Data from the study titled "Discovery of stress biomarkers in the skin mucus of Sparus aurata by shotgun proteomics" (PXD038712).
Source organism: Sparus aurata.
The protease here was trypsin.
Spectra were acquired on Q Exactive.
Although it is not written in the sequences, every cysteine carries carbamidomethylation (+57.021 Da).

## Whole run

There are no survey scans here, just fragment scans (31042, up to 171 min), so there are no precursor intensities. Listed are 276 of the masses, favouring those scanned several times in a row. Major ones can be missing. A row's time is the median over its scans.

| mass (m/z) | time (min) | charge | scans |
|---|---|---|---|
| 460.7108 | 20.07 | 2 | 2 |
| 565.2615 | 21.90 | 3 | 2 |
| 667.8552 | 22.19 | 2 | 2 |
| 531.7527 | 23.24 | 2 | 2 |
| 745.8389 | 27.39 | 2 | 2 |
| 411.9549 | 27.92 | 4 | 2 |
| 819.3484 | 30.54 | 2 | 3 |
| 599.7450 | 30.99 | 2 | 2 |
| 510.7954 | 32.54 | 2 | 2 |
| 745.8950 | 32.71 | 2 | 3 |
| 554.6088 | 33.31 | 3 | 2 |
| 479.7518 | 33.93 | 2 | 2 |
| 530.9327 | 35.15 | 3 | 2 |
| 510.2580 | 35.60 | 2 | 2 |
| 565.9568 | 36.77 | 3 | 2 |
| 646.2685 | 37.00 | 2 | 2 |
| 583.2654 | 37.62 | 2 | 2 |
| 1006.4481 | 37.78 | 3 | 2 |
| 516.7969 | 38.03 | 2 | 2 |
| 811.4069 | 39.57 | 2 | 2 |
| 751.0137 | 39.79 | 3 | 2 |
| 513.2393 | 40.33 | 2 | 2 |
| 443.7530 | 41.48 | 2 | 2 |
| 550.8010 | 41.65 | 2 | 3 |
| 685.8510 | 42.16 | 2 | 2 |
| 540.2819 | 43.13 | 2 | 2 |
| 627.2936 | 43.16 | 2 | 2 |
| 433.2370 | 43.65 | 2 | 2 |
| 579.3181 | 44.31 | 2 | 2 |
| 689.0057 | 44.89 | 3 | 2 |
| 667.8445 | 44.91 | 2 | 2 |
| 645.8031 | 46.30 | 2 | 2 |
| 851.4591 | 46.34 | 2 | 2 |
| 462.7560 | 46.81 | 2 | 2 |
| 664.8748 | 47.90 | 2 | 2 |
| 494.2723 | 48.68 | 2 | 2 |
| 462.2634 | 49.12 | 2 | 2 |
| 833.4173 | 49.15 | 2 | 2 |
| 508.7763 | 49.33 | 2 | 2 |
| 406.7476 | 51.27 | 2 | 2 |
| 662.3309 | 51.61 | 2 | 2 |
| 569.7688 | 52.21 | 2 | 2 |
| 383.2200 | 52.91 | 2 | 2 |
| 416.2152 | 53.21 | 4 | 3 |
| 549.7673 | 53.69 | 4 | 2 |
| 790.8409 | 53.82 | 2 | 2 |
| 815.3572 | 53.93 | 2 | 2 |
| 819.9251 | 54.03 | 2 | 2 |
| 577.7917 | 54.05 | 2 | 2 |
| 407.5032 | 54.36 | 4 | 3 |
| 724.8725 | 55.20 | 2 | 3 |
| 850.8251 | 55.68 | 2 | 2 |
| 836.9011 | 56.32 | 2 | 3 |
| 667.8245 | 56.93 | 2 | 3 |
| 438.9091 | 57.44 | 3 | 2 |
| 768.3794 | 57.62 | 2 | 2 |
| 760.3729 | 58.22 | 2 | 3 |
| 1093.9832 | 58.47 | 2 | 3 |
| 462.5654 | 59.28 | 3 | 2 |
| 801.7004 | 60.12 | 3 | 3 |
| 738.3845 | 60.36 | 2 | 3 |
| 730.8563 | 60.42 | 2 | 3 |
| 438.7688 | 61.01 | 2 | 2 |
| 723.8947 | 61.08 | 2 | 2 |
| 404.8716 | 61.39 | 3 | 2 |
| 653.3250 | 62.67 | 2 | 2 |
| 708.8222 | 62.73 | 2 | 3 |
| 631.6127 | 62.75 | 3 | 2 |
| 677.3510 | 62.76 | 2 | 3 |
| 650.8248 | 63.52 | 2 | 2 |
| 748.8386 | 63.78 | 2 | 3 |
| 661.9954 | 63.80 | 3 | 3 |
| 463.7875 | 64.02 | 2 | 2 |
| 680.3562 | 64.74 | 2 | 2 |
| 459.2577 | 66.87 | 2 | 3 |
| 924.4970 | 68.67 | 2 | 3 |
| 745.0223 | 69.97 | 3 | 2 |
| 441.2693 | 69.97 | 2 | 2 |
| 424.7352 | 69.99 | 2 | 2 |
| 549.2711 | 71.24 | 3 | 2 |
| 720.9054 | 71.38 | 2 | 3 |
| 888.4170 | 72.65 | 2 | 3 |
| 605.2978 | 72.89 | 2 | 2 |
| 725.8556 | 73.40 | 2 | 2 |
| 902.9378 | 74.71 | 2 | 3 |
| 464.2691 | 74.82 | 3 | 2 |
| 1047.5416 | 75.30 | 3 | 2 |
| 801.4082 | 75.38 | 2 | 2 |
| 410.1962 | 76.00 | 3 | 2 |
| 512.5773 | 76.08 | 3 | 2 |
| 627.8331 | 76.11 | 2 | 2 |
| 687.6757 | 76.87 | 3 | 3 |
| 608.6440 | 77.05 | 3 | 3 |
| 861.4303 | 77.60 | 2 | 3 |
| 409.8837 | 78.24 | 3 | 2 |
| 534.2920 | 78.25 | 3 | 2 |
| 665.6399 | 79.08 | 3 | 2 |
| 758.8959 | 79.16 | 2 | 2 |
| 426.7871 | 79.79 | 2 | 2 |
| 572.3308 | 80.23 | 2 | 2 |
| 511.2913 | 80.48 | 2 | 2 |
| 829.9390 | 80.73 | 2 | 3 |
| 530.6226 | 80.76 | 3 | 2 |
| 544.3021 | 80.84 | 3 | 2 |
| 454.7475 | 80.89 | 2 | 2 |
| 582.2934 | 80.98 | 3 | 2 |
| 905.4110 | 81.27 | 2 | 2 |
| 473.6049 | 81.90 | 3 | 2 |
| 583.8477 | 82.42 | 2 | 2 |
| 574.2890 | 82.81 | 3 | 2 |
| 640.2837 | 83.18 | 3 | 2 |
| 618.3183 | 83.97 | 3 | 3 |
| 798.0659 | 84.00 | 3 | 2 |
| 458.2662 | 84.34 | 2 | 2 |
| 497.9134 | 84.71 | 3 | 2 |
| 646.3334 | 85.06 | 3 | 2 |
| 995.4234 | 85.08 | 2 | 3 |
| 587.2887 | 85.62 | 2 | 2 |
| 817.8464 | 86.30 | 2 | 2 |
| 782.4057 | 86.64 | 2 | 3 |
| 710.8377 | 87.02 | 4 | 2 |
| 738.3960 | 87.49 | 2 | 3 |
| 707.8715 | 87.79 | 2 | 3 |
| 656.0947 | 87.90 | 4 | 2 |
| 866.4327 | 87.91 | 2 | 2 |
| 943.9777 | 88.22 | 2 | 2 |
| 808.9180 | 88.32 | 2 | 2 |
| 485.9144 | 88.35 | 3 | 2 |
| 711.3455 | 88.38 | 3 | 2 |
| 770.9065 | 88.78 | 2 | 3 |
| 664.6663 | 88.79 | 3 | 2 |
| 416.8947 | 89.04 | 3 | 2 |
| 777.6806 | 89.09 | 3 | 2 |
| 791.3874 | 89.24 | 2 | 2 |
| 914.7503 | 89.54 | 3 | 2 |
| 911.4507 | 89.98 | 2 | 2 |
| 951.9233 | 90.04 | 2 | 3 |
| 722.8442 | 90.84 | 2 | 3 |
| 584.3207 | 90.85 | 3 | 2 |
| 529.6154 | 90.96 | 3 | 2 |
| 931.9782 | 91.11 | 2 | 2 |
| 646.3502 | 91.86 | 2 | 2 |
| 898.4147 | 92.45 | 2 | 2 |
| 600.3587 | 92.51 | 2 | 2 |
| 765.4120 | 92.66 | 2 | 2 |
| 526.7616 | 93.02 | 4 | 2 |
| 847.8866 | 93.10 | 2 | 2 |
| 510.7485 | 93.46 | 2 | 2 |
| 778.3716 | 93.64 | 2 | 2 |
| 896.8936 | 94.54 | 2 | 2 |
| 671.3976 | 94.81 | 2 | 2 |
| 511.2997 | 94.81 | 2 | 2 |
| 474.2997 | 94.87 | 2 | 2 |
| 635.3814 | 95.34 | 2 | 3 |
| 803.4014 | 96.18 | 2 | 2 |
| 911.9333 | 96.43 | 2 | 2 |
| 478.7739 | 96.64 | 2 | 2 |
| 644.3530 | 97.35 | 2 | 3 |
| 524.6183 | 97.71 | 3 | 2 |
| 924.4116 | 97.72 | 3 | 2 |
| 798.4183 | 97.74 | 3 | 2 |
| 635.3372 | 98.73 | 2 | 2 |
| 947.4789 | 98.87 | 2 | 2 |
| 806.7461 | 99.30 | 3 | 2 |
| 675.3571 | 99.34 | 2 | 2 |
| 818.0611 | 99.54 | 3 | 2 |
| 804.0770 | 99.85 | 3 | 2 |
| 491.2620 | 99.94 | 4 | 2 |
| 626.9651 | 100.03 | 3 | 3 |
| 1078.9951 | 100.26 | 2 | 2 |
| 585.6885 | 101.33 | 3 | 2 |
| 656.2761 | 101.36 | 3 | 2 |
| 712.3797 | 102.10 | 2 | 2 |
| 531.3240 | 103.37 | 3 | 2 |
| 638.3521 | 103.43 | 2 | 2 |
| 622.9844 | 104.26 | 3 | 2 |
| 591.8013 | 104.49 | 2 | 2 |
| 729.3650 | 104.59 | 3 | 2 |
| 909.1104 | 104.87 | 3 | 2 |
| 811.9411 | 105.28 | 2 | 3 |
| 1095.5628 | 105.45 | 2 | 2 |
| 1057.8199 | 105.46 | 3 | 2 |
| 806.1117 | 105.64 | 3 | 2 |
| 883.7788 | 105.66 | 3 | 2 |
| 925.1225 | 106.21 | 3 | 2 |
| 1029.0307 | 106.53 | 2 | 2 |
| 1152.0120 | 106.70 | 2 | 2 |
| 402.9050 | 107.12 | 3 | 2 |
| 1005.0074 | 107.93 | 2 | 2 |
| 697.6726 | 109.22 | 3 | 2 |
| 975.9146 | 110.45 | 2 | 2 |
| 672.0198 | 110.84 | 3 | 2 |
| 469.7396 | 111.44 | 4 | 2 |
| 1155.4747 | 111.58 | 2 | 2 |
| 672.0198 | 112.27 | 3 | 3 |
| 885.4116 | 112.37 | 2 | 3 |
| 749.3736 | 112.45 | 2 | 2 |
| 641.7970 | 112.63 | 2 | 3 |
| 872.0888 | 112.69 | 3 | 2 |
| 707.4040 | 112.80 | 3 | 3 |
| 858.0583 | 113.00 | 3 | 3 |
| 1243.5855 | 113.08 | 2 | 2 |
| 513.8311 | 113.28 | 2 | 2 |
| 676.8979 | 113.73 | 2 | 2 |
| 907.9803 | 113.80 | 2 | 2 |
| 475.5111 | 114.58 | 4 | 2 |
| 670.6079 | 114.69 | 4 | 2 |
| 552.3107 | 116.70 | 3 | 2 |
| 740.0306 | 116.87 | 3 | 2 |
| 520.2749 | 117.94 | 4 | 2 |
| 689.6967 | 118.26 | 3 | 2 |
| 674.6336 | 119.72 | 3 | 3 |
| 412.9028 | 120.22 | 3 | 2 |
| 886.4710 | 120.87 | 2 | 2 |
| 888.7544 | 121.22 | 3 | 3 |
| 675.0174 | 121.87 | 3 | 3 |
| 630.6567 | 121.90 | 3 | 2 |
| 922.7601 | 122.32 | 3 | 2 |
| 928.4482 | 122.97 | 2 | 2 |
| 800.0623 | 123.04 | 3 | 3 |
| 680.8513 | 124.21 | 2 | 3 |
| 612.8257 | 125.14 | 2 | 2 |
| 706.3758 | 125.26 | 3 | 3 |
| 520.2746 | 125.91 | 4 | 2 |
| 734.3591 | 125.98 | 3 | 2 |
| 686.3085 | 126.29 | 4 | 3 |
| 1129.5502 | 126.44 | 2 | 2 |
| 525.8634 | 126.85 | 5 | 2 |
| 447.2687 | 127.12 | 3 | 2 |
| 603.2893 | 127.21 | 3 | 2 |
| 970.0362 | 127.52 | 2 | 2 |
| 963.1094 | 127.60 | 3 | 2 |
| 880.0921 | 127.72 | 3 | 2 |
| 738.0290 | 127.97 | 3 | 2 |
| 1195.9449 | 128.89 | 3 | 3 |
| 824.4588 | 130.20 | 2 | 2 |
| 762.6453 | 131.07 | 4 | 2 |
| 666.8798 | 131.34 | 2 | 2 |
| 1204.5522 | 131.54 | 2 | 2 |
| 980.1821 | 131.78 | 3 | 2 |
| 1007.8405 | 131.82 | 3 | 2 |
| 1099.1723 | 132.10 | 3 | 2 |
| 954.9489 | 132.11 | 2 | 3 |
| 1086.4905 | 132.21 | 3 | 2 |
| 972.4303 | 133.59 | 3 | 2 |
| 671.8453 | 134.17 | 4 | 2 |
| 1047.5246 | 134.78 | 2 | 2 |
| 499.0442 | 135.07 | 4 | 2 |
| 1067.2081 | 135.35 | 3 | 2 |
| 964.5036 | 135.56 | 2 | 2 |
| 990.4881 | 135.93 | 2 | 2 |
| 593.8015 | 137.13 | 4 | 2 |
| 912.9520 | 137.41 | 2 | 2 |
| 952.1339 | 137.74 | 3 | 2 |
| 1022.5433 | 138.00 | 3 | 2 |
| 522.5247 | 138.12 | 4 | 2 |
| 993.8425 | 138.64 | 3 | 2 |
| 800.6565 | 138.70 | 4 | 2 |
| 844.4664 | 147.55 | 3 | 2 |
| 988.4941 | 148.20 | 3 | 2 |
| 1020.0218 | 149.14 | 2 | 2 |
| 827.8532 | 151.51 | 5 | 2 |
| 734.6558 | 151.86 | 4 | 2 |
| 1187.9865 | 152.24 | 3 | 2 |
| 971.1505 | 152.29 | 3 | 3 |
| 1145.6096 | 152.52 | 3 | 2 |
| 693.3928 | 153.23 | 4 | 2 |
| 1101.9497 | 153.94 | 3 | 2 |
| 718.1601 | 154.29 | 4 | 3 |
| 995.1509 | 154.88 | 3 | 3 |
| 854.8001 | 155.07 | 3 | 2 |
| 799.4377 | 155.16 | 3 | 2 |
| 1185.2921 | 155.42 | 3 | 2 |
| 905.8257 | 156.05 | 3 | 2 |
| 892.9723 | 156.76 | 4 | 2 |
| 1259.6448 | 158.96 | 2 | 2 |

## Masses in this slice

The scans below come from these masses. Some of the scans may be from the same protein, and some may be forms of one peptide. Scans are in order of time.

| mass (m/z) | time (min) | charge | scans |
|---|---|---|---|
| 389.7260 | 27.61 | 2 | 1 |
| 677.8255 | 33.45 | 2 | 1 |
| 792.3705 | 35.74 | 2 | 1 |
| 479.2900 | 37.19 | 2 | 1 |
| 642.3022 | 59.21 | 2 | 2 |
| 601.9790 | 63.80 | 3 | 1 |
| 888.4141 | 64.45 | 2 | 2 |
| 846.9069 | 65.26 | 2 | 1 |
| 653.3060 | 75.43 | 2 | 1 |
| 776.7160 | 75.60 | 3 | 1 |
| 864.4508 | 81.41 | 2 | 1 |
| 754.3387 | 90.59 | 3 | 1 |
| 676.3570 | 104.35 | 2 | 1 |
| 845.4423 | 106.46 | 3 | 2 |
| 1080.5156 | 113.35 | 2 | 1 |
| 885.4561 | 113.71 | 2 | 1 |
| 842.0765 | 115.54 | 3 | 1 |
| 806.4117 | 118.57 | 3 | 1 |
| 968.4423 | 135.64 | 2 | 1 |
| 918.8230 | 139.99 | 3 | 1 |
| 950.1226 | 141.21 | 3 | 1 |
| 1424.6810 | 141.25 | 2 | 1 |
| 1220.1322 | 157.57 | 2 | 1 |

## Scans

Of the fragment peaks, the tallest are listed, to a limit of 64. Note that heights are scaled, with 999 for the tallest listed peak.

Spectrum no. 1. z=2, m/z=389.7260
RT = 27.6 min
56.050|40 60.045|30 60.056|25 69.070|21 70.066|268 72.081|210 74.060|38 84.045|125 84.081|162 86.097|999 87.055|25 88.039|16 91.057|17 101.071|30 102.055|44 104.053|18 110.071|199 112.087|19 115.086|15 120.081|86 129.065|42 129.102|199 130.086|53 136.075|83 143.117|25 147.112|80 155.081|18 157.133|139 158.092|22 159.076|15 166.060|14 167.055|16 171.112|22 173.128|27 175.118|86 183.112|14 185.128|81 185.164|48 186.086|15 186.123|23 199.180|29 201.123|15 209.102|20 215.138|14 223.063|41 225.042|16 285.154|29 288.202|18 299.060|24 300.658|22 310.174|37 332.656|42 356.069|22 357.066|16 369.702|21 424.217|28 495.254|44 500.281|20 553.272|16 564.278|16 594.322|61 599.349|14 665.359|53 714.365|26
Peak annotations:
147.112: y1
310.174: y2
424.217: y3
495.254: y4
594.322: y5
665.359: y6
185.128: b2
129.102: y1-H2O
130.086: y1-NH3
157.133: a2
143.117: int(AV-CO)
158.092: int(AN-CO)
171.112: int(AV)
186.086: int(AN)
285.154: int(VAN)
72.081: imm V
84.081: imm K-NH3
86.097: imm L/I
87.055: imm N
136.075: imm Y
Putative peptide: LAVANYK
ID confidence: 0.99

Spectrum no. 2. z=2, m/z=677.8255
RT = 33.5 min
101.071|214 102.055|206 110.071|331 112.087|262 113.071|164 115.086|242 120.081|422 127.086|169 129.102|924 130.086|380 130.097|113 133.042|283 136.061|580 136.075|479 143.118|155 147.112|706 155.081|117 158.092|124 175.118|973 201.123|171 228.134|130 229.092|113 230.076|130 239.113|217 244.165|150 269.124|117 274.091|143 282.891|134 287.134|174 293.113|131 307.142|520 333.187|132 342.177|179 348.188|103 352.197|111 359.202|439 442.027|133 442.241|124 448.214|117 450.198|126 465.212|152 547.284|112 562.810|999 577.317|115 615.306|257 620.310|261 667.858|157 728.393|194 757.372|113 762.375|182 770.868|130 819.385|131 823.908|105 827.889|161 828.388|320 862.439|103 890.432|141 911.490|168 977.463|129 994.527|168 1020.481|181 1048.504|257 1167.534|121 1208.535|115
Peak annotations:
147.112: y1
307.142: y2
465.212: y4
620.310: y10++
615.306: b5
762.375: b6
890.432: b7
977.463: b8
1048.504: b9
1208.535: b10
129.102: y1-H2O
130.086: y1-NH3
862.439: a7
269.124: int(QSA-H2O)
287.134: int(QSA)
101.071: imm Q
102.055: imm E
112.087: imm R-NH3
120.081: imm F
133.042: imm C(cam)
Putative peptide: DRTLEFQSACK
ID confidence: 0.99

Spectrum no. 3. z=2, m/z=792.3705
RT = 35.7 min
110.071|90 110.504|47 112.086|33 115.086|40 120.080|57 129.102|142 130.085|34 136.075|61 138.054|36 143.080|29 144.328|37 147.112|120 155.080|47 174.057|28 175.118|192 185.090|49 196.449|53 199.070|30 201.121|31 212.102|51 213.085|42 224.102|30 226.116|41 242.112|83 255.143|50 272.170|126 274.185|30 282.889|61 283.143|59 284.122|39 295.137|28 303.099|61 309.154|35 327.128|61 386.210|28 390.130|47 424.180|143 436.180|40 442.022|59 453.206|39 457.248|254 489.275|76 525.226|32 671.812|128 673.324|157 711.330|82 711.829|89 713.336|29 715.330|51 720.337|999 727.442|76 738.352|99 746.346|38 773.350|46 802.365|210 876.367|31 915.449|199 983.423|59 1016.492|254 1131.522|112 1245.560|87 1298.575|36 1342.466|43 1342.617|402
Peak annotations:
175.118: y1
272.170: y2
386.210: y3
457.248: y4
673.324: y6
802.365: y7
915.449: y8
1016.492: y9
1131.522: y10
1245.560: y11
1342.617: y12
671.812: y12++
720.337: y13++
242.112: b3
453.206: b5
255.143: y2-NH3
711.330: y13-H2O++
711.829: y13-NH3++
224.102: b3-H2O
436.180: b5-NH3
155.080: int(GP)
212.102: int(PN)
309.154: int(PPN)
327.128: int(PND)
424.180: int(PPND)
525.226: int(PPNDT)
112.086: imm R-NH3
Putative peptide: SGPPNDTLETDANPR
ID confidence: 0.99

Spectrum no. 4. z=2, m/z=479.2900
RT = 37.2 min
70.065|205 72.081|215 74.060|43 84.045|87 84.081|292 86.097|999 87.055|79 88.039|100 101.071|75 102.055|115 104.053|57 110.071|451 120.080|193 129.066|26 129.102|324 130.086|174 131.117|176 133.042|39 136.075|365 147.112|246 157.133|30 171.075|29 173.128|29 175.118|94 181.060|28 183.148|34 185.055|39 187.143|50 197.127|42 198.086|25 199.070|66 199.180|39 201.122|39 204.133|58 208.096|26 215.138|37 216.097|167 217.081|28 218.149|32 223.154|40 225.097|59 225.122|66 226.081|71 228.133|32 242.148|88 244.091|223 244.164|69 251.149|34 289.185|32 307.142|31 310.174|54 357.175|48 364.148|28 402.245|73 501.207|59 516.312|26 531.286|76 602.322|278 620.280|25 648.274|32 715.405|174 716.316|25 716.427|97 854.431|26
Peak annotations:
147.112: y1
218.149: y2
289.185: y3
516.312: y5
716.427: y7
242.148: b2
129.102: y1-H2O
130.086: y1-NH3
201.122: y2-NH3
225.122: b2-NH3
72.081: imm V
74.060: imm T
84.045: imm Q-NH3
84.081: imm K-NH3
86.097: imm L/I
87.055: imm N
101.071: imm Q
Putative peptide: LQTVNLAAK
ID confidence: 0.98
Likely interfering peptide: NEIAELNR, 2+, precursor 479.75. Ions: y1 175.118, b2 244.091, b3 357.175, y3 402.245, y4 531.286, y5 602.322, y6 715.405

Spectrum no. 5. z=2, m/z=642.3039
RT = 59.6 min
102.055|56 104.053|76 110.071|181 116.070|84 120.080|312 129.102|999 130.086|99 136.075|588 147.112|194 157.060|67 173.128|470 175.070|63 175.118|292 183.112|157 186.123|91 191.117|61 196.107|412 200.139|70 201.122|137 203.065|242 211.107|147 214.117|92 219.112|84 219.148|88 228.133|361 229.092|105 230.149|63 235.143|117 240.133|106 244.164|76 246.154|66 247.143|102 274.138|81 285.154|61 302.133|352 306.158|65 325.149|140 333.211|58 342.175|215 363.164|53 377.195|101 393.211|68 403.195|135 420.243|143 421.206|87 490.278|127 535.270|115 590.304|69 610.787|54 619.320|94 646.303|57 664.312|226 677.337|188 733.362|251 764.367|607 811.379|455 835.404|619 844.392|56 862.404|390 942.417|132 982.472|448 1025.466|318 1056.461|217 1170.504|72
Peak annotations:
175.118: y1
246.154: y2
590.304: y5
677.337: y6
764.367: y7
835.404: y8
982.472: y9
203.065: b2
302.133: b3
175.070: a2
274.138: a3
120.080: imm F
Putative peptide: SDVFASSCAIAR
ID confidence: 0.99
Likely interfering peptide: LNNMFEDSSVK, 2+, precursor 642.30. Ions: y1 147.112, b2 228.133, y3 333.211, b3 342.175, y4 420.243, y5 535.270, y6 664.312, y7 811.379, y8 942.417, y9 1056.461, y10 1170.504

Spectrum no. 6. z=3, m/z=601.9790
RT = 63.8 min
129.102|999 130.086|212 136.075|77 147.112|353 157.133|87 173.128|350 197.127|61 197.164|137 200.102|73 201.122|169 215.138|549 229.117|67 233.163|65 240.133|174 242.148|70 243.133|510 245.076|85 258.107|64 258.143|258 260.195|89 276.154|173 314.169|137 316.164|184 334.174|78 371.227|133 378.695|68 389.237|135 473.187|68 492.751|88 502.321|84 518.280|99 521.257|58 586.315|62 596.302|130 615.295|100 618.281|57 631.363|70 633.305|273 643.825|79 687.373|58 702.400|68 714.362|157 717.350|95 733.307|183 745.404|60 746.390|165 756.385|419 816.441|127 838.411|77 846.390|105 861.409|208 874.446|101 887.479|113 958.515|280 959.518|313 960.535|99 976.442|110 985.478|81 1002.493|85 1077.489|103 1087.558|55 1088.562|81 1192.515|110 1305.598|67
Peak annotations:
147.112: y1
276.154: y2
389.237: y3
518.280: y4
633.305: y5
746.390: y6
861.409: y7
976.442: y8
1077.489: y9
1192.515: y10
1305.598: y11
717.350: y12++
838.411: y14++
371.227: b3
586.315: b10++
643.825: b11++
129.102: y1-H2O
130.086: y1-NH3
258.143: y2-H2O
615.295: y5-H2O
521.257: b9-NH3++
596.302: p-NH3+++
473.187: int(DLDE)
Putative peptide: KIEKLDTDDLDEIEK
ID confidence: 0.99
Likely interfering peptide: LEAANAELELK, 2+, precursor 600.83. Ions: b2 243.133, y2 260.195, b3 314.169, y4 502.321, y5 631.363, y6 702.400, y7 816.441, y8 887.479, y9 958.515, y10 1087.558

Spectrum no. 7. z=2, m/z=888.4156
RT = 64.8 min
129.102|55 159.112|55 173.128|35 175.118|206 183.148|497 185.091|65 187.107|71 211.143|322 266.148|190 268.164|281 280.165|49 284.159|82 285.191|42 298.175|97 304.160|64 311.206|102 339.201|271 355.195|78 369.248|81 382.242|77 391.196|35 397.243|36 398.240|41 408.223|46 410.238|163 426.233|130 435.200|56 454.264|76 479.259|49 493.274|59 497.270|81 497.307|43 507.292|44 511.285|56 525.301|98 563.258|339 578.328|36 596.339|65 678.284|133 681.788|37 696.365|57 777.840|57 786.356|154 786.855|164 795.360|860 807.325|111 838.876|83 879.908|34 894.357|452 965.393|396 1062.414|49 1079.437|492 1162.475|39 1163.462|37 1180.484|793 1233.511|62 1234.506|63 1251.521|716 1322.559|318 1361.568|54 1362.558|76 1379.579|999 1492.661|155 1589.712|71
Peak annotations:
175.118: y1
304.160: y2
435.200: y3
563.258: y4
678.284: y5
807.325: y6
894.357: y7
965.393: y8
1079.437: y9
1180.484: y10
1251.521: y11
1322.559: y12
1379.579: y13
1492.661: y14
1589.712: y15
795.360: y15++
838.876: y16++
187.107: b2
284.159: b3
397.243: b4
454.264: b5
525.301: b6
596.339: b7
1062.414: y9-NH3
1162.475: y10-H2O
1163.462: y10-NH3
1233.511: y11-H2O
1361.568: y13-H2O
1362.558: y13-NH3
786.356: y15-H2O++
786.855: y15-NH3++
266.148: b3-H2O
507.292: b6-H2O
578.328: b7-H2O
159.112: a2
369.248: a4
497.307: a6
183.148: int(PL-CO)
185.091: int(SP)
211.143: int(PL)
268.164: int(PLG)
280.165: int(SPL-H2O)
298.175: int(SPL)
339.201: int(PLGA)
355.195: int(SPLG)
410.238: int(PLGAA)
511.285: int(PLGAAT)
1234.506: y11-H2O M+1
Putative peptide: VSPLGAATNASEDQMER
ID confidence: 0.99

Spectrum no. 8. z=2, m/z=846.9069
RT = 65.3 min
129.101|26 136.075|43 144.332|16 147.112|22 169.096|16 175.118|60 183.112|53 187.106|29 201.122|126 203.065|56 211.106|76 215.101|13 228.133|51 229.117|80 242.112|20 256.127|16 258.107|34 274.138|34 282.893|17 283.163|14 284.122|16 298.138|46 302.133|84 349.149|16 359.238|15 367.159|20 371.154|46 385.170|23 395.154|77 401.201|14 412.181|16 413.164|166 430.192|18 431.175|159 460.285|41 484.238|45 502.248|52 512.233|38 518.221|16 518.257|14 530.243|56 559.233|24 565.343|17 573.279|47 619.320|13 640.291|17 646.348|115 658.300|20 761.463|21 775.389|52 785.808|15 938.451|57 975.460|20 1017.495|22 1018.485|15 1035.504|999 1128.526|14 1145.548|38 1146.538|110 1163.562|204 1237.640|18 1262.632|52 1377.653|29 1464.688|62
Peak annotations:
175.118: y1
359.238: y3
460.285: y4
646.348: y6
775.389: y7
938.451: y8
1035.504: y9
518.257: y9++
1163.562: y10
1262.632: y11
1377.653: y12
1464.688: y13
229.117: b2
431.175: b4
530.243: b5
658.300: b6
1017.495: y9-H2O
1018.485: y9-NH3
1145.548: y10-H2O
1146.538: y10-NH3
573.279: y10-H2O++
211.106: b2-H2O
298.138: b3-H2O
413.164: b4-H2O
512.233: b5-H2O
640.291: b6-H2O
201.122: a2
502.248: a5
169.096: int(VS-H2O)
187.106: int(VS)
203.065: int(SD)
215.101: int(DV)
228.133: int(VQ)
284.122: int(VSD-H2O)
302.133: int(VSD)
401.201: int(VSDV)
430.192: int(SDVQ)
518.221: int(QPYE)
136.075: imm Y
Putative peptide: EVSDVQPYEGETALR
ID confidence: 0.99

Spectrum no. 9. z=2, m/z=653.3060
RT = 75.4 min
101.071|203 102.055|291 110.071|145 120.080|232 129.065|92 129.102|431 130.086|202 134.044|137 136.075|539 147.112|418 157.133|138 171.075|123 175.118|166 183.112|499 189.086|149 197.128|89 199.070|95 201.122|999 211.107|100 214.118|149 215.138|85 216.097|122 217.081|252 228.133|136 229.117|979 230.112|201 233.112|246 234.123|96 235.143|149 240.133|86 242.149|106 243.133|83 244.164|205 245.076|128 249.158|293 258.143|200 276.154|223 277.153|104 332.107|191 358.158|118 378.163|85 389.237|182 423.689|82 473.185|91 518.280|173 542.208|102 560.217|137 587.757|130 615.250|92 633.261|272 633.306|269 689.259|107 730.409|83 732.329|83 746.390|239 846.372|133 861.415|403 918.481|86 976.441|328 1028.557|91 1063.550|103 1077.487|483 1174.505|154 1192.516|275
Compared with scan 6, this peptide measures about 498.32 Da lighter. Recurring here: scan 6's y3, y4, y5, y6, y7, y8, y9 and y10.
Peak annotations:
147.112: y1
276.154: y2
389.237: y3
518.280: y4
633.306: y5
746.390: y6
861.415: y7
976.441: y8
1077.487: y9
1192.516: y10
229.117: b2
560.217: b5
129.102: y1-H2O
130.086: y1-NH3
258.143: y2-H2O
1174.505: y10-H2O
587.757: y10-H2O++
211.107: b2-H2O
542.208: b5-H2O
201.122: a2
189.086: int(DT-CO)
199.070: int(DT-H2O)
215.138: int(EI-CO)
217.081: int(DT)
243.133: int(EI)
245.076: int(DE)
332.107: int(DTD)
358.158: int(LDE)
473.185: int(DLDE)
102.055: imm E
Putative peptide: LDTDDLDEIEK
ID confidence: 0.99

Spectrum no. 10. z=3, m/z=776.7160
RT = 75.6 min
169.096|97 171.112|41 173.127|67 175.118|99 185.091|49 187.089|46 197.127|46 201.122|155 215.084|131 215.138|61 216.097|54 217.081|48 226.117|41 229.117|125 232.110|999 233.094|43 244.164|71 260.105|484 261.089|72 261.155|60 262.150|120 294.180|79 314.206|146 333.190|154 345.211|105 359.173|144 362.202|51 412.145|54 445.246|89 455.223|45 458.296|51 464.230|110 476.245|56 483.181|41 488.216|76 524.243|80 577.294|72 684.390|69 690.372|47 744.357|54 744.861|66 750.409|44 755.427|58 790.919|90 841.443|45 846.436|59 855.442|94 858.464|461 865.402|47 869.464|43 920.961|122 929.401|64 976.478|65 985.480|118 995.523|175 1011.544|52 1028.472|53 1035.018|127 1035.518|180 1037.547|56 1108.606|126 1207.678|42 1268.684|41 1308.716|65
Peak annotations:
261.155: y2
362.202: y3
476.245: y4
577.294: y5
690.372: y6
858.464: y8
995.523: y9
1108.606: y10
1207.678: y11
1308.716: y12
790.919: y15++
855.442: y16++
920.961: y17++
985.480: y18++
1035.018: y19++
260.105: b2
359.173: b3
488.216: b4
841.443: y8-NH3
846.436: y16-H2O++
976.478: y18-H2O++
232.110: a2
169.096: int(PA)
173.127: int(TV-CO)
197.127: int(IT-H2O)
201.122: int(TV)
215.138: int(IT)
216.097: int(SQ)
229.117: int(VE)
233.094: int(EM-CO)
261.089: int(EM)
314.206: int(TVL)
1035.518: y19++ M+1
Putative peptide: CVVEMEGSQTVLHPAITNTNK
ID confidence: 0.99
Likely interfering peptide: ATLGSIQQAPELPTK, 2+, precursor 777.43. Ions: y3 345.211, y4 458.296, y6 684.390, y7 755.427, y9 1011.544, y12 1268.684

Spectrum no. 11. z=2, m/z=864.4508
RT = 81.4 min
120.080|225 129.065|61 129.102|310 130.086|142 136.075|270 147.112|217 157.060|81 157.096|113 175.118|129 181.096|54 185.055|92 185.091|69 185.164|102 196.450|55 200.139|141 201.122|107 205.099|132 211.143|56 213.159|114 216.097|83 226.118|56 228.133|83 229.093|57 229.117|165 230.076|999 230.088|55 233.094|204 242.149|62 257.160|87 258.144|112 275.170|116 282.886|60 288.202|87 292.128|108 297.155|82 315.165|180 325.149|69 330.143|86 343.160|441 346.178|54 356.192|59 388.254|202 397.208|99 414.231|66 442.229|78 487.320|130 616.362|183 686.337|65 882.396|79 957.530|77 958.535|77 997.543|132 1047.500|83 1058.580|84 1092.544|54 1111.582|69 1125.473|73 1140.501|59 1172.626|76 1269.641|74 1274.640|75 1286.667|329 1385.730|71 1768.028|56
Peak annotations:
147.112: y1
275.170: y2
388.254: y3
487.320: y4
616.362: y5
957.530: y8
1058.580: y9
1172.626: y10
1286.667: y11
1385.730: y12
230.076: b2
343.160: b3
442.229: b4
129.102: y1-H2O
130.086: y1-NH3
257.160: y2-H2O
258.144: y2-NH3
1269.641: y11-NH3
325.149: b3-H2O
315.165: a3
414.231: a4
185.164: int(LV-CO)
200.139: int(QV-CO)
201.122: int(N[Deamidated]L-CO)
213.159: int(LV)
216.097: int(NT)
228.133: int(QV)
229.093: int(NN)
229.117: int(N[Deamidated]L)
242.149: int(LQ)
958.535: y8 M+1
Putative peptide: NN[Deamidated]LVNNTNQVEVLQK
ID confidence: 0.55
Runners-up: N[Deamidated]NLVNNTNQVEVLQK, 0.45
The fragments leave the site open.

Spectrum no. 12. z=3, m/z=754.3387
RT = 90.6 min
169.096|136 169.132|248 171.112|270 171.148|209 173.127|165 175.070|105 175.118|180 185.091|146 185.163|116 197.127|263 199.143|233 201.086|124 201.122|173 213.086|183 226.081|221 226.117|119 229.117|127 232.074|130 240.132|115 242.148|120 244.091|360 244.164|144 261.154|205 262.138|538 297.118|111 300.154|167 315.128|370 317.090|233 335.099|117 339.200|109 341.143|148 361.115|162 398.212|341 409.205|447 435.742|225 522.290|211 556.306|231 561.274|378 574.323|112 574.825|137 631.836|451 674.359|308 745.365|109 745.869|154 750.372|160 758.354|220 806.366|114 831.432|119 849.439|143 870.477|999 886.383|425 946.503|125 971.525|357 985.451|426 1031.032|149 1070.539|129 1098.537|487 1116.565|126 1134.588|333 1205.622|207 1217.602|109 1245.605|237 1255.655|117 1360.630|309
Peak annotations:
261.154: y2
398.212: y3
561.274: y4
674.359: y5
870.477: y7
435.742: y7++
971.525: y8
1134.588: y9
1205.622: y10
175.070: b2
335.099: b3
317.090: b3-H2O
297.118: int(NEA-H2O)
315.128: int(NEA)
361.115: int(CAE)
Putative peptide: SSCAEFMNEAYTPVIYHNK
ID confidence: 0.99

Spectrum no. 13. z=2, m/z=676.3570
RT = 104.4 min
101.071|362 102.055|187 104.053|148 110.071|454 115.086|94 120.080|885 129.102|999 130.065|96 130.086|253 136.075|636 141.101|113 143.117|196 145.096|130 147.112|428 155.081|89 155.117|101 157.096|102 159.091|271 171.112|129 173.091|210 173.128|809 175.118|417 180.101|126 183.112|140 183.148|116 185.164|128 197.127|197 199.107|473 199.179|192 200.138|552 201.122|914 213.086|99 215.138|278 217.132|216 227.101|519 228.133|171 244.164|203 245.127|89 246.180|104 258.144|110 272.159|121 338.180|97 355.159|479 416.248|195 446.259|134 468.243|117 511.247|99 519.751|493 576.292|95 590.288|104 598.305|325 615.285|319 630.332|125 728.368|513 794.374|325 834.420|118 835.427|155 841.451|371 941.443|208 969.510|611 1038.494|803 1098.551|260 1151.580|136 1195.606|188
Peak annotations:
175.118: y1
338.180: y2
615.285: y4
728.368: y5
841.451: y6
969.510: y7
1098.551: y8
1195.606: y9
598.305: y9++
157.096: b2
511.247: b5
129.102: a2
355.159: int(PEQ)
468.243: int(PEQI)
101.071: imm Q
102.055: imm E
136.075: imm Y
Putative peptide: GVPEQILNYYR
ID confidence: 0.99

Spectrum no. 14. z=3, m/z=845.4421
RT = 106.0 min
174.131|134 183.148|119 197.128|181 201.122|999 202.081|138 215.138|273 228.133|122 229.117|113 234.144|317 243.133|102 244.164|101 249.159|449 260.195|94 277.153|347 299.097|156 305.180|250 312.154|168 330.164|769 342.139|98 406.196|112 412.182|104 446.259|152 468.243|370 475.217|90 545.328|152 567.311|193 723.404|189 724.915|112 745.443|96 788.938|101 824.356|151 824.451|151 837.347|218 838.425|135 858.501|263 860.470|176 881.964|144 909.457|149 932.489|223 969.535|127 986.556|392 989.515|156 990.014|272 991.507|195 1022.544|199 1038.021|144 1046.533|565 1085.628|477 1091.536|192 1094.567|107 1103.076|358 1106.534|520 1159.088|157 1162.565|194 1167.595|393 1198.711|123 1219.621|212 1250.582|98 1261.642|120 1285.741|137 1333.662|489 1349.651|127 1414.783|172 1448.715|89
Peak annotations:
234.144: y2
305.180: y3
468.243: y4
567.311: y5
723.404: y7
838.425: y8
909.457: y9
1022.544: y10
788.938: y15++
824.451: y16++
881.964: y17++
932.489: y18++
989.515: y19++
1046.533: y20++
1103.076: y21++
1167.595: y22++
201.122: b2
330.164: b3
1038.021: y20-NH3++
1094.567: y21-NH3++
1159.088: y22-NH3++
312.154: b3-H2O
215.138: int(EI-CO)
228.133: int(IN)
229.117: int(VE)
243.133: int(EI)
990.014: y19++ M+1
Putative peptide: TVEINNTDAEGRLVLADGVVYASK
ID confidence: 0.99

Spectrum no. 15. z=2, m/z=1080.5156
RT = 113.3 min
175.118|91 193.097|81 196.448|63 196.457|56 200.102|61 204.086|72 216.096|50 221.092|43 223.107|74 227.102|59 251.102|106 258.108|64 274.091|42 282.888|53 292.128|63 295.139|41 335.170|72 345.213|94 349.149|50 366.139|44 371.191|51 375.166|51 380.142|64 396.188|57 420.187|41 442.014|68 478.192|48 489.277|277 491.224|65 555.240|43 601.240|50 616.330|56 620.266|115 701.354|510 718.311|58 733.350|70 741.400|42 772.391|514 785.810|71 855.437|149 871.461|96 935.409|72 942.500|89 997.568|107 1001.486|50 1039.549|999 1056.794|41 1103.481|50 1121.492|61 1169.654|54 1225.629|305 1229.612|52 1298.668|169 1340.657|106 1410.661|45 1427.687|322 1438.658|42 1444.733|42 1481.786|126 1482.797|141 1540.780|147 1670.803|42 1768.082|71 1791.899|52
Peak annotations:
175.118: y1
489.277: y4
701.354: y6
772.391: y7
871.461: y8
942.500: y9
1039.549: y10
1225.629: y11
1340.657: y12
1427.687: y13
1540.780: y14
200.102: b3
491.224: b5
620.266: b6
733.350: b7
935.409: b9
1121.492: b10
1410.661: y13-NH3
1103.481: b10-H2O
193.097: int(GY-CO)
216.096: int(QS)
221.092: int(GY)
258.108: int(QE)
292.128: int(YQ)
349.149: int(GYQ)
371.191: int(QEL)
420.187: int(AGYQ)
478.192: int(GYQE)
Putative peptide: AAGYQELSDWPAVAPDQSVR
ID confidence: 0.90

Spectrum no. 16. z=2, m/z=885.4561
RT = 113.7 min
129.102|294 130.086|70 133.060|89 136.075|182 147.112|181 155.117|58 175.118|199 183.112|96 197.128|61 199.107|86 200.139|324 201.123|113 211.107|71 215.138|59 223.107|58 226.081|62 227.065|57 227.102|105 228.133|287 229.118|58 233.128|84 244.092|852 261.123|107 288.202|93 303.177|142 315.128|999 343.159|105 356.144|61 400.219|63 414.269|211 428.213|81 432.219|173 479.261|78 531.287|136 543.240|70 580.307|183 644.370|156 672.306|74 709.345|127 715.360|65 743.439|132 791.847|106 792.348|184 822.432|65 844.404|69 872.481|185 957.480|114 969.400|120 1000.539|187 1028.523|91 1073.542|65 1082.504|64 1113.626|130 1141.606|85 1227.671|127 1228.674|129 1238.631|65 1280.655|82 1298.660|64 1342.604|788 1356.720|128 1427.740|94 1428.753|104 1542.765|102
Peak annotations:
175.118: y1
303.177: y2
432.219: y3
531.287: y4
644.370: y5
743.439: y6
872.481: y7
1000.539: y8
1113.626: y9
1227.671: y10
1427.740: y12
1542.765: y13
228.133: b2
343.159: b3
543.240: b5
211.107: b2-NH3
200.139: a2
1228.674: y10 M+1
1428.753: y12 M+1
Putative peptide: NLDAENLQEVLVEQR
ID confidence: 0.99
Likely interfering peptide: DQAIPYICNDYEIR, 2+, precursor 885.41. Ions: b2 244.092, y2 288.202, b3 315.128, b4 428.213, y4 580.307, y7 969.400, y10 1342.604

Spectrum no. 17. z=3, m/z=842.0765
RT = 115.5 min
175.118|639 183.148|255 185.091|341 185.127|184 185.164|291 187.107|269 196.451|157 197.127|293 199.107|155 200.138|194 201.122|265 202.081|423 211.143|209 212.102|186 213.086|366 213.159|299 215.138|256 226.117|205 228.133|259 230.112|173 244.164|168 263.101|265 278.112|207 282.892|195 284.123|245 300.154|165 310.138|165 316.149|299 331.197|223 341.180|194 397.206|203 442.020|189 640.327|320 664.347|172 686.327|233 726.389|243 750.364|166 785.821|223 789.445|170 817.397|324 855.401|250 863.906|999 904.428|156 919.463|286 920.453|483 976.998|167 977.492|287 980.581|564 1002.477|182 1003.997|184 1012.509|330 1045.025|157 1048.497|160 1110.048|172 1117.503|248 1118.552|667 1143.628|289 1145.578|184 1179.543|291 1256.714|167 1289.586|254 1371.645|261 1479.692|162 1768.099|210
Peak annotations:
175.118: y1
863.906: y15++
920.453: y16++
976.998: y17++
1012.509: y18++
1118.552: y20++
202.081: b2
855.401: y15-NH3++
1003.997: y18-NH3++
1110.048: y20-NH3++
284.123: int(PDA)
300.154: int(DAL)
397.206: int(PDAL)
977.492: y17++ M+1
Putative peptide: NSSPDALLPSVLEHTAAEDMDRR
ID confidence: 0.90

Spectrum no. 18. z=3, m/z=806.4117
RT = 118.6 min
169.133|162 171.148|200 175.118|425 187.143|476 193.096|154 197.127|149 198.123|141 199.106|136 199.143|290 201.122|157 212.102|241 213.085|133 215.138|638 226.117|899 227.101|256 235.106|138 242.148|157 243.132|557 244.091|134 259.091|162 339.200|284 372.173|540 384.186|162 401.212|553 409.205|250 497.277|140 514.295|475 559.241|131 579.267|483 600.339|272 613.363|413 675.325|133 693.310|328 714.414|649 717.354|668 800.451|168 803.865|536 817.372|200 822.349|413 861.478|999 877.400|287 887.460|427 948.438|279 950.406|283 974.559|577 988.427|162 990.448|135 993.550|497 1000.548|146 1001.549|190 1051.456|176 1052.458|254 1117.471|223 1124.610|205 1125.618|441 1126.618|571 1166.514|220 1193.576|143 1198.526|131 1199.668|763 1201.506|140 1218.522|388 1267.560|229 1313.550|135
Peak annotations:
175.118: y1
401.212: y3
514.295: y4
613.363: y5
714.414: y6
861.478: y7
974.559: y8
1199.668: y10
600.339: y10++
817.372: b7
988.427: b9
1117.471: b10
559.241: b10++
1218.522: b11
384.186: y3-NH3
1201.506: b11-NH3
339.200: int(PQL)
372.173: int(IEE)
Putative peptide: KIEEAMDGNETPQLFTVLPER
ID confidence: 0.90

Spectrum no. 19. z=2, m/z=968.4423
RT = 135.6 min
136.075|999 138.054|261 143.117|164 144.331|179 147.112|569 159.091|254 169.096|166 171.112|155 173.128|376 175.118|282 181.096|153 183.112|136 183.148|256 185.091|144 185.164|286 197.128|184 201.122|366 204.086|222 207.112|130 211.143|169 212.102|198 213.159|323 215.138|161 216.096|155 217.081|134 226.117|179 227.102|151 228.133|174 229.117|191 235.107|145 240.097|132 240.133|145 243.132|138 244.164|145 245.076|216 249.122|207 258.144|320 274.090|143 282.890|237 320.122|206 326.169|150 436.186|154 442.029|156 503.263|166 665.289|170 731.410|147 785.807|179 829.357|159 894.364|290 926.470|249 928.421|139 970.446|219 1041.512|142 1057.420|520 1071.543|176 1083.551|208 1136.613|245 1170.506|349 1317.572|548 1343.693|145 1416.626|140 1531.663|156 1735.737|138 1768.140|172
Peak annotations:
147.112: y1
436.186: y3
665.289: y5
894.364: y7
1057.420: y8
1170.506: y9
1317.572: y10
1416.626: y11
1531.663: y12
1735.737: y14
201.122: b2
258.144: b3
183.112: b2-H2O
240.133: b3-H2O
173.128: a2
320.122: int(GFD)
136.075: imm Y
Putative peptide: SLGFDVFIYNDQTCEK
ID confidence: 0.99

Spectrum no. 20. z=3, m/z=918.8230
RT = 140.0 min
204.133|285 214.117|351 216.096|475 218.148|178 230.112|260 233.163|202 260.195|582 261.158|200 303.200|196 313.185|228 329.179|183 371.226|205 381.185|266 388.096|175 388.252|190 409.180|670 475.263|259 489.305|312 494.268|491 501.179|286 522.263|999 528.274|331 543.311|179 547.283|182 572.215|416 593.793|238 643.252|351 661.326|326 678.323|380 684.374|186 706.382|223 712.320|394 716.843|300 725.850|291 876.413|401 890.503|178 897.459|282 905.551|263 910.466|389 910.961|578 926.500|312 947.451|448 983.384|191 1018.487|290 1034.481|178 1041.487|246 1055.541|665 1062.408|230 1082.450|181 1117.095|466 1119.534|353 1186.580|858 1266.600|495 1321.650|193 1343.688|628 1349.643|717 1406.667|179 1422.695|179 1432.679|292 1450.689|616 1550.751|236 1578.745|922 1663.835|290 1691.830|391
Peak annotations:
204.133: y2
303.200: y3
1343.688: y13
1117.095: y22++
409.180: b4
522.263: b5
706.382: b14++
381.185: a4
494.268: a5
Putative peptide: AAEHLPALAVLSHTPDGATQTIAWVGK
ID confidence: 0.60
Likely interfering peptide: FLASGAMPGSPTSNAVFTAASQADWAAK, 3+, precursor 918.77. Ions: y2 218.148, b2 261.158, y4 475.263, b6 547.283, y6 661.326, b7 678.323, y8 876.413, y9 947.451, y10 1018.487, y11 1119.534, y12 1266.600, y15 1550.751

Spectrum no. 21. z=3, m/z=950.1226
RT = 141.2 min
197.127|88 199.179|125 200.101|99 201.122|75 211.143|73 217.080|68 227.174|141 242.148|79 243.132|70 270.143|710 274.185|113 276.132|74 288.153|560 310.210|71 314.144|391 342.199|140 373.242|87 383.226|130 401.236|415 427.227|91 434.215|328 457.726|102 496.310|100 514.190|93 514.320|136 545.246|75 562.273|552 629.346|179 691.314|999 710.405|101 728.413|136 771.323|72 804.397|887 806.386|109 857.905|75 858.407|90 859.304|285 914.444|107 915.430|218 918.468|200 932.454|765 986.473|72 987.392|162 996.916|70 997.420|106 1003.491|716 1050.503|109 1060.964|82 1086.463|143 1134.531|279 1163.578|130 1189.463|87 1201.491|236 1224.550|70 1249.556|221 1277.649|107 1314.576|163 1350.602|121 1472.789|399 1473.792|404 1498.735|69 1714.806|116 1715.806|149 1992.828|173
Peak annotations:
274.185: y2
434.215: y3
562.273: y4
691.314: y5
804.397: y6
932.454: y7
1003.491: y8
1134.531: y9
1249.556: y10
1350.602: y11
1992.828: y16
996.916: y16++
1060.964: y17++
1224.550: y20++
288.153: b3
401.236: b4
514.320: b5
629.346: b6
728.413: b7
1498.735: b13
1714.806: b15
857.905: b15++
545.246: y4-NH3
914.444: y7-H2O
915.430: y7-NH3
457.726: y7-H2O++
986.473: y8-NH3
270.143: b3-H2O
383.226: b4-H2O
496.310: b5-H2O
710.405: b7-H2O
373.242: a4
199.179: int(IL-CO)
200.101: int(AQ)
201.122: int(SI)
217.080: int(TD)
227.174: int(IL)
242.148: int(QL)
243.132: int(LE)
342.199: int(LLD)
514.190: int(PWDD)
858.407: b15++ M+1
997.420: y16++ M+1
1715.806: b15 M+1
Putative peptide: SSILLDVKPWDDETDMAQLEQCVR
ID confidence: 0.99

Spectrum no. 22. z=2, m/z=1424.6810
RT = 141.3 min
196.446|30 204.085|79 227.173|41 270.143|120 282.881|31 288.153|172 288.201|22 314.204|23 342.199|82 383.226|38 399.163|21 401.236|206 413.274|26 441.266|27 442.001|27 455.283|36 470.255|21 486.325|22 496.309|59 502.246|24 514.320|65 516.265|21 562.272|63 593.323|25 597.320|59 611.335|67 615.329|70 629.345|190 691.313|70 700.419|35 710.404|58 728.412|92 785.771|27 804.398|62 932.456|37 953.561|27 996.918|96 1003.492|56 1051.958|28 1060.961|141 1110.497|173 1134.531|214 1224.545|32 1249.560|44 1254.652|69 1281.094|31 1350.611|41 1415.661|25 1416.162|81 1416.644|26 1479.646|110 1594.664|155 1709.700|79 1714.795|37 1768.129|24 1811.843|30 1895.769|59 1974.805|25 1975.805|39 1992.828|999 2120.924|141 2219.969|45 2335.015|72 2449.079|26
The same neutral mass as scan 21, in a different charge state and at about the same time. Recurring here: scan 21's y8, y9, y10, y11, y16, y16++, y17++ and y20++.
Peak annotations:
562.272: y4
691.313: y5
804.398: y6
932.456: y7
1003.492: y8
1134.531: y9
1249.560: y10
1350.611: y11
1479.646: y12
1594.664: y13
1709.700: y14
1895.769: y15
1992.828: y16
996.918: y16++
2120.924: y17
1060.961: y17++
2219.969: y18
1110.497: y18++
2335.015: y19
1224.545: y20++
1281.094: y21++
288.153: b3
401.236: b4
514.320: b5
629.345: b6
728.412: b7
953.561: b9
1254.652: b11
1714.795: b15
1974.805: y16-H2O
1975.805: y16-NH3
1051.958: y17-H2O++
270.143: b3-H2O
383.226: b4-H2O
496.309: b5-H2O
611.335: b6-H2O
710.404: b7-H2O
486.325: a5
700.419: a7
1415.661: p-H2O++
1416.162: p-NH3++
227.173: int(IL)
314.204: int(SIL)
342.199: int(LLD)
399.163: int(PWD)
441.266: int(LLDV)
455.283: int(ILLD)
Putative peptide: SSILLDVKPWDDETDMAQLEQCVR
ID confidence: 0.99

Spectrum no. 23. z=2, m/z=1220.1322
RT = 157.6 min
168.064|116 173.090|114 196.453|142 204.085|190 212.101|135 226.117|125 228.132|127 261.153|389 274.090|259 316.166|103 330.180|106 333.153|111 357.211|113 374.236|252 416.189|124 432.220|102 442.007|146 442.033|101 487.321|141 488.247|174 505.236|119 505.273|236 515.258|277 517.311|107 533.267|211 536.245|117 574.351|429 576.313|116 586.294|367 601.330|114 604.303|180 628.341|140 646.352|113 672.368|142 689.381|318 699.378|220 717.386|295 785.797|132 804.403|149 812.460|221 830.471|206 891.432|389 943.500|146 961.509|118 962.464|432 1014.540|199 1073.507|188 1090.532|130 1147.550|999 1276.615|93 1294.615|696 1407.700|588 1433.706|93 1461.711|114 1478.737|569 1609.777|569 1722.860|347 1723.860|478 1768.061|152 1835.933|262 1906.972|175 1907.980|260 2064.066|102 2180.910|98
Peak annotations:
261.153: y2
374.236: y3
487.321: y4
574.351: y5
689.381: y6
804.403: y7
891.432: y8
962.464: y9
1090.532: y10
1147.550: y11
1294.615: y12
1407.700: y13
1478.737: y14
1609.777: y15
1722.860: y16
1835.933: y17
1906.972: y18
173.090: b2
533.267: b6
604.303: b7
717.386: b8
830.471: b9
961.509: b10
357.211: y3-NH3
1073.507: y10-NH3
1276.615: y12-H2O
1461.711: y14-NH3
212.101: b3-H2O
416.189: b5-H2O
515.258: b6-H2O
586.294: b7-H2O
699.378: b8-H2O
812.460: b9-H2O
943.500: b10-H2O
1014.540: b11-H2O
505.273: a6
576.313: a7
228.132: int(LN)
316.166: int(LMA)
333.153: int(FGQ)
1723.860: y16 M+1
1907.980: y18 M+1
Putative peptide: ATGFGVALLMALFGQASDDSLLNK
ID confidence: 0.99

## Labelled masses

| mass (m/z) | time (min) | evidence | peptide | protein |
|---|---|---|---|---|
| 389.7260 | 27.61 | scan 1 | LAVANYK | KIF13B |
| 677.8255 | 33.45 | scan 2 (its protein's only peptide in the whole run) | DRTLEFQSACK | STX5 (rests on one peptide) |
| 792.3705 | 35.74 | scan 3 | SGPPNDTLETDANPR | CASP7 |
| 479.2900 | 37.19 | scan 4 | LQTVNLAAK | AP3B1 |
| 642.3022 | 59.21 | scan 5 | SDVFASSCAIAR | NPEPL1 |
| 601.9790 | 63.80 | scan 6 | KIEKLDTDDLDEIEK | DDX19B |
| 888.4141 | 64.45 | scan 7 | VSPLGAATNASEDQMER | NPEPL1 |
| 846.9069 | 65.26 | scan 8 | EVSDVQPYEGETALR | capza1b |
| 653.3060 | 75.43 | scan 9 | LDTDDLDEIEK | DDX19B |
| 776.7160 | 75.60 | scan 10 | CVVEMEGSQTVLHPAITNTNK | KIF13B |
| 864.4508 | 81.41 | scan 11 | NN[Deamidated]LVNNTNQVEVLQK (site uncertain) | DDX19B |
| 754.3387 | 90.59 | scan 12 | SSCAEFMNEAYTPVIYHNK | DOCK6 |
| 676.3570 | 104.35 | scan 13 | GVPEQILNYYR | DOCK5 |
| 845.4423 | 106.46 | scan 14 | TVEINNTDAEGRLVLADGVVYASK | NPEPL1 |
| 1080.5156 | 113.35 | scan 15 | AAGYQELSDWPAVAPDQSVR | AP3B1 |
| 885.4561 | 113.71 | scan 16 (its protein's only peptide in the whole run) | NLDAENLQEVLVEQR | LRSAM1 (rests on one peptide) |
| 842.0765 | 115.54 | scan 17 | NSSPDALLPSVLEHTAAEDMDRR | DOCK6 |
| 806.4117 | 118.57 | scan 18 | KIEEAMDGNETPQLFTVLPER | SF3B2 |
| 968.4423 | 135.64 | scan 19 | SLGFDVFIYNDQTCEK | CASP7 |
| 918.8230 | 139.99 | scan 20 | AAEHLPALAVLSHTPDGATQTIAWVGK (uncertain) | NPEPL1, if the peptide is right |
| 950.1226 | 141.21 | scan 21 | SSILLDVKPWDDETDMAQLEQCVR | eef1da |
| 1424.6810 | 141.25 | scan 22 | SSILLDVKPWDDETDMAQLEQCVR | eef1da |
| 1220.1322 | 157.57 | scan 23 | ATGFGVALLMALFGQASDDSLLNK | NPEPL1 |

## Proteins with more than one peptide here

- Scans 1 and 10: 2 peptides of Kinesin family member 13B (KIF13B, A0A671XLT9). These scans cover residues 31-51 and 194-200 of its 2050 residues.
- Scans 3 and 19: 2 peptides of Caspase 7, apoptosis-related cysteine peptidase (CASP7, A0A671X276). These scans cover residues 111-126 and 207-221 of its 313 residues.
- Scans 4 and 15: 2 peptides of AP-3 complex subunit beta (AP3B1, A0A671V2W2). These scans cover residues 546-554 and 642-661 of its 1114 residues.
- Scans 5, 7, 14 and 23: 4 peptides of Aminopeptidase like 1 (NPEPL1, A0A671YI76). These scans cover residues 118-129, 335-358 and 475-515 of its 523 residues. Scan 20 may belong here too.
- Scans 6, 9 and 11: 3 peptides of RNA helicase (DDX19B, A0A671WUJ4). These scans cover residues 79-93 and 473-487 of its 490 residues.
- Scans 12 and 17: 2 peptides of Dedicator of cytokinesis 6 (DOCK6, A0A671V0T5). These scans cover residues 191-213 and 590-608 of its 2098 residues.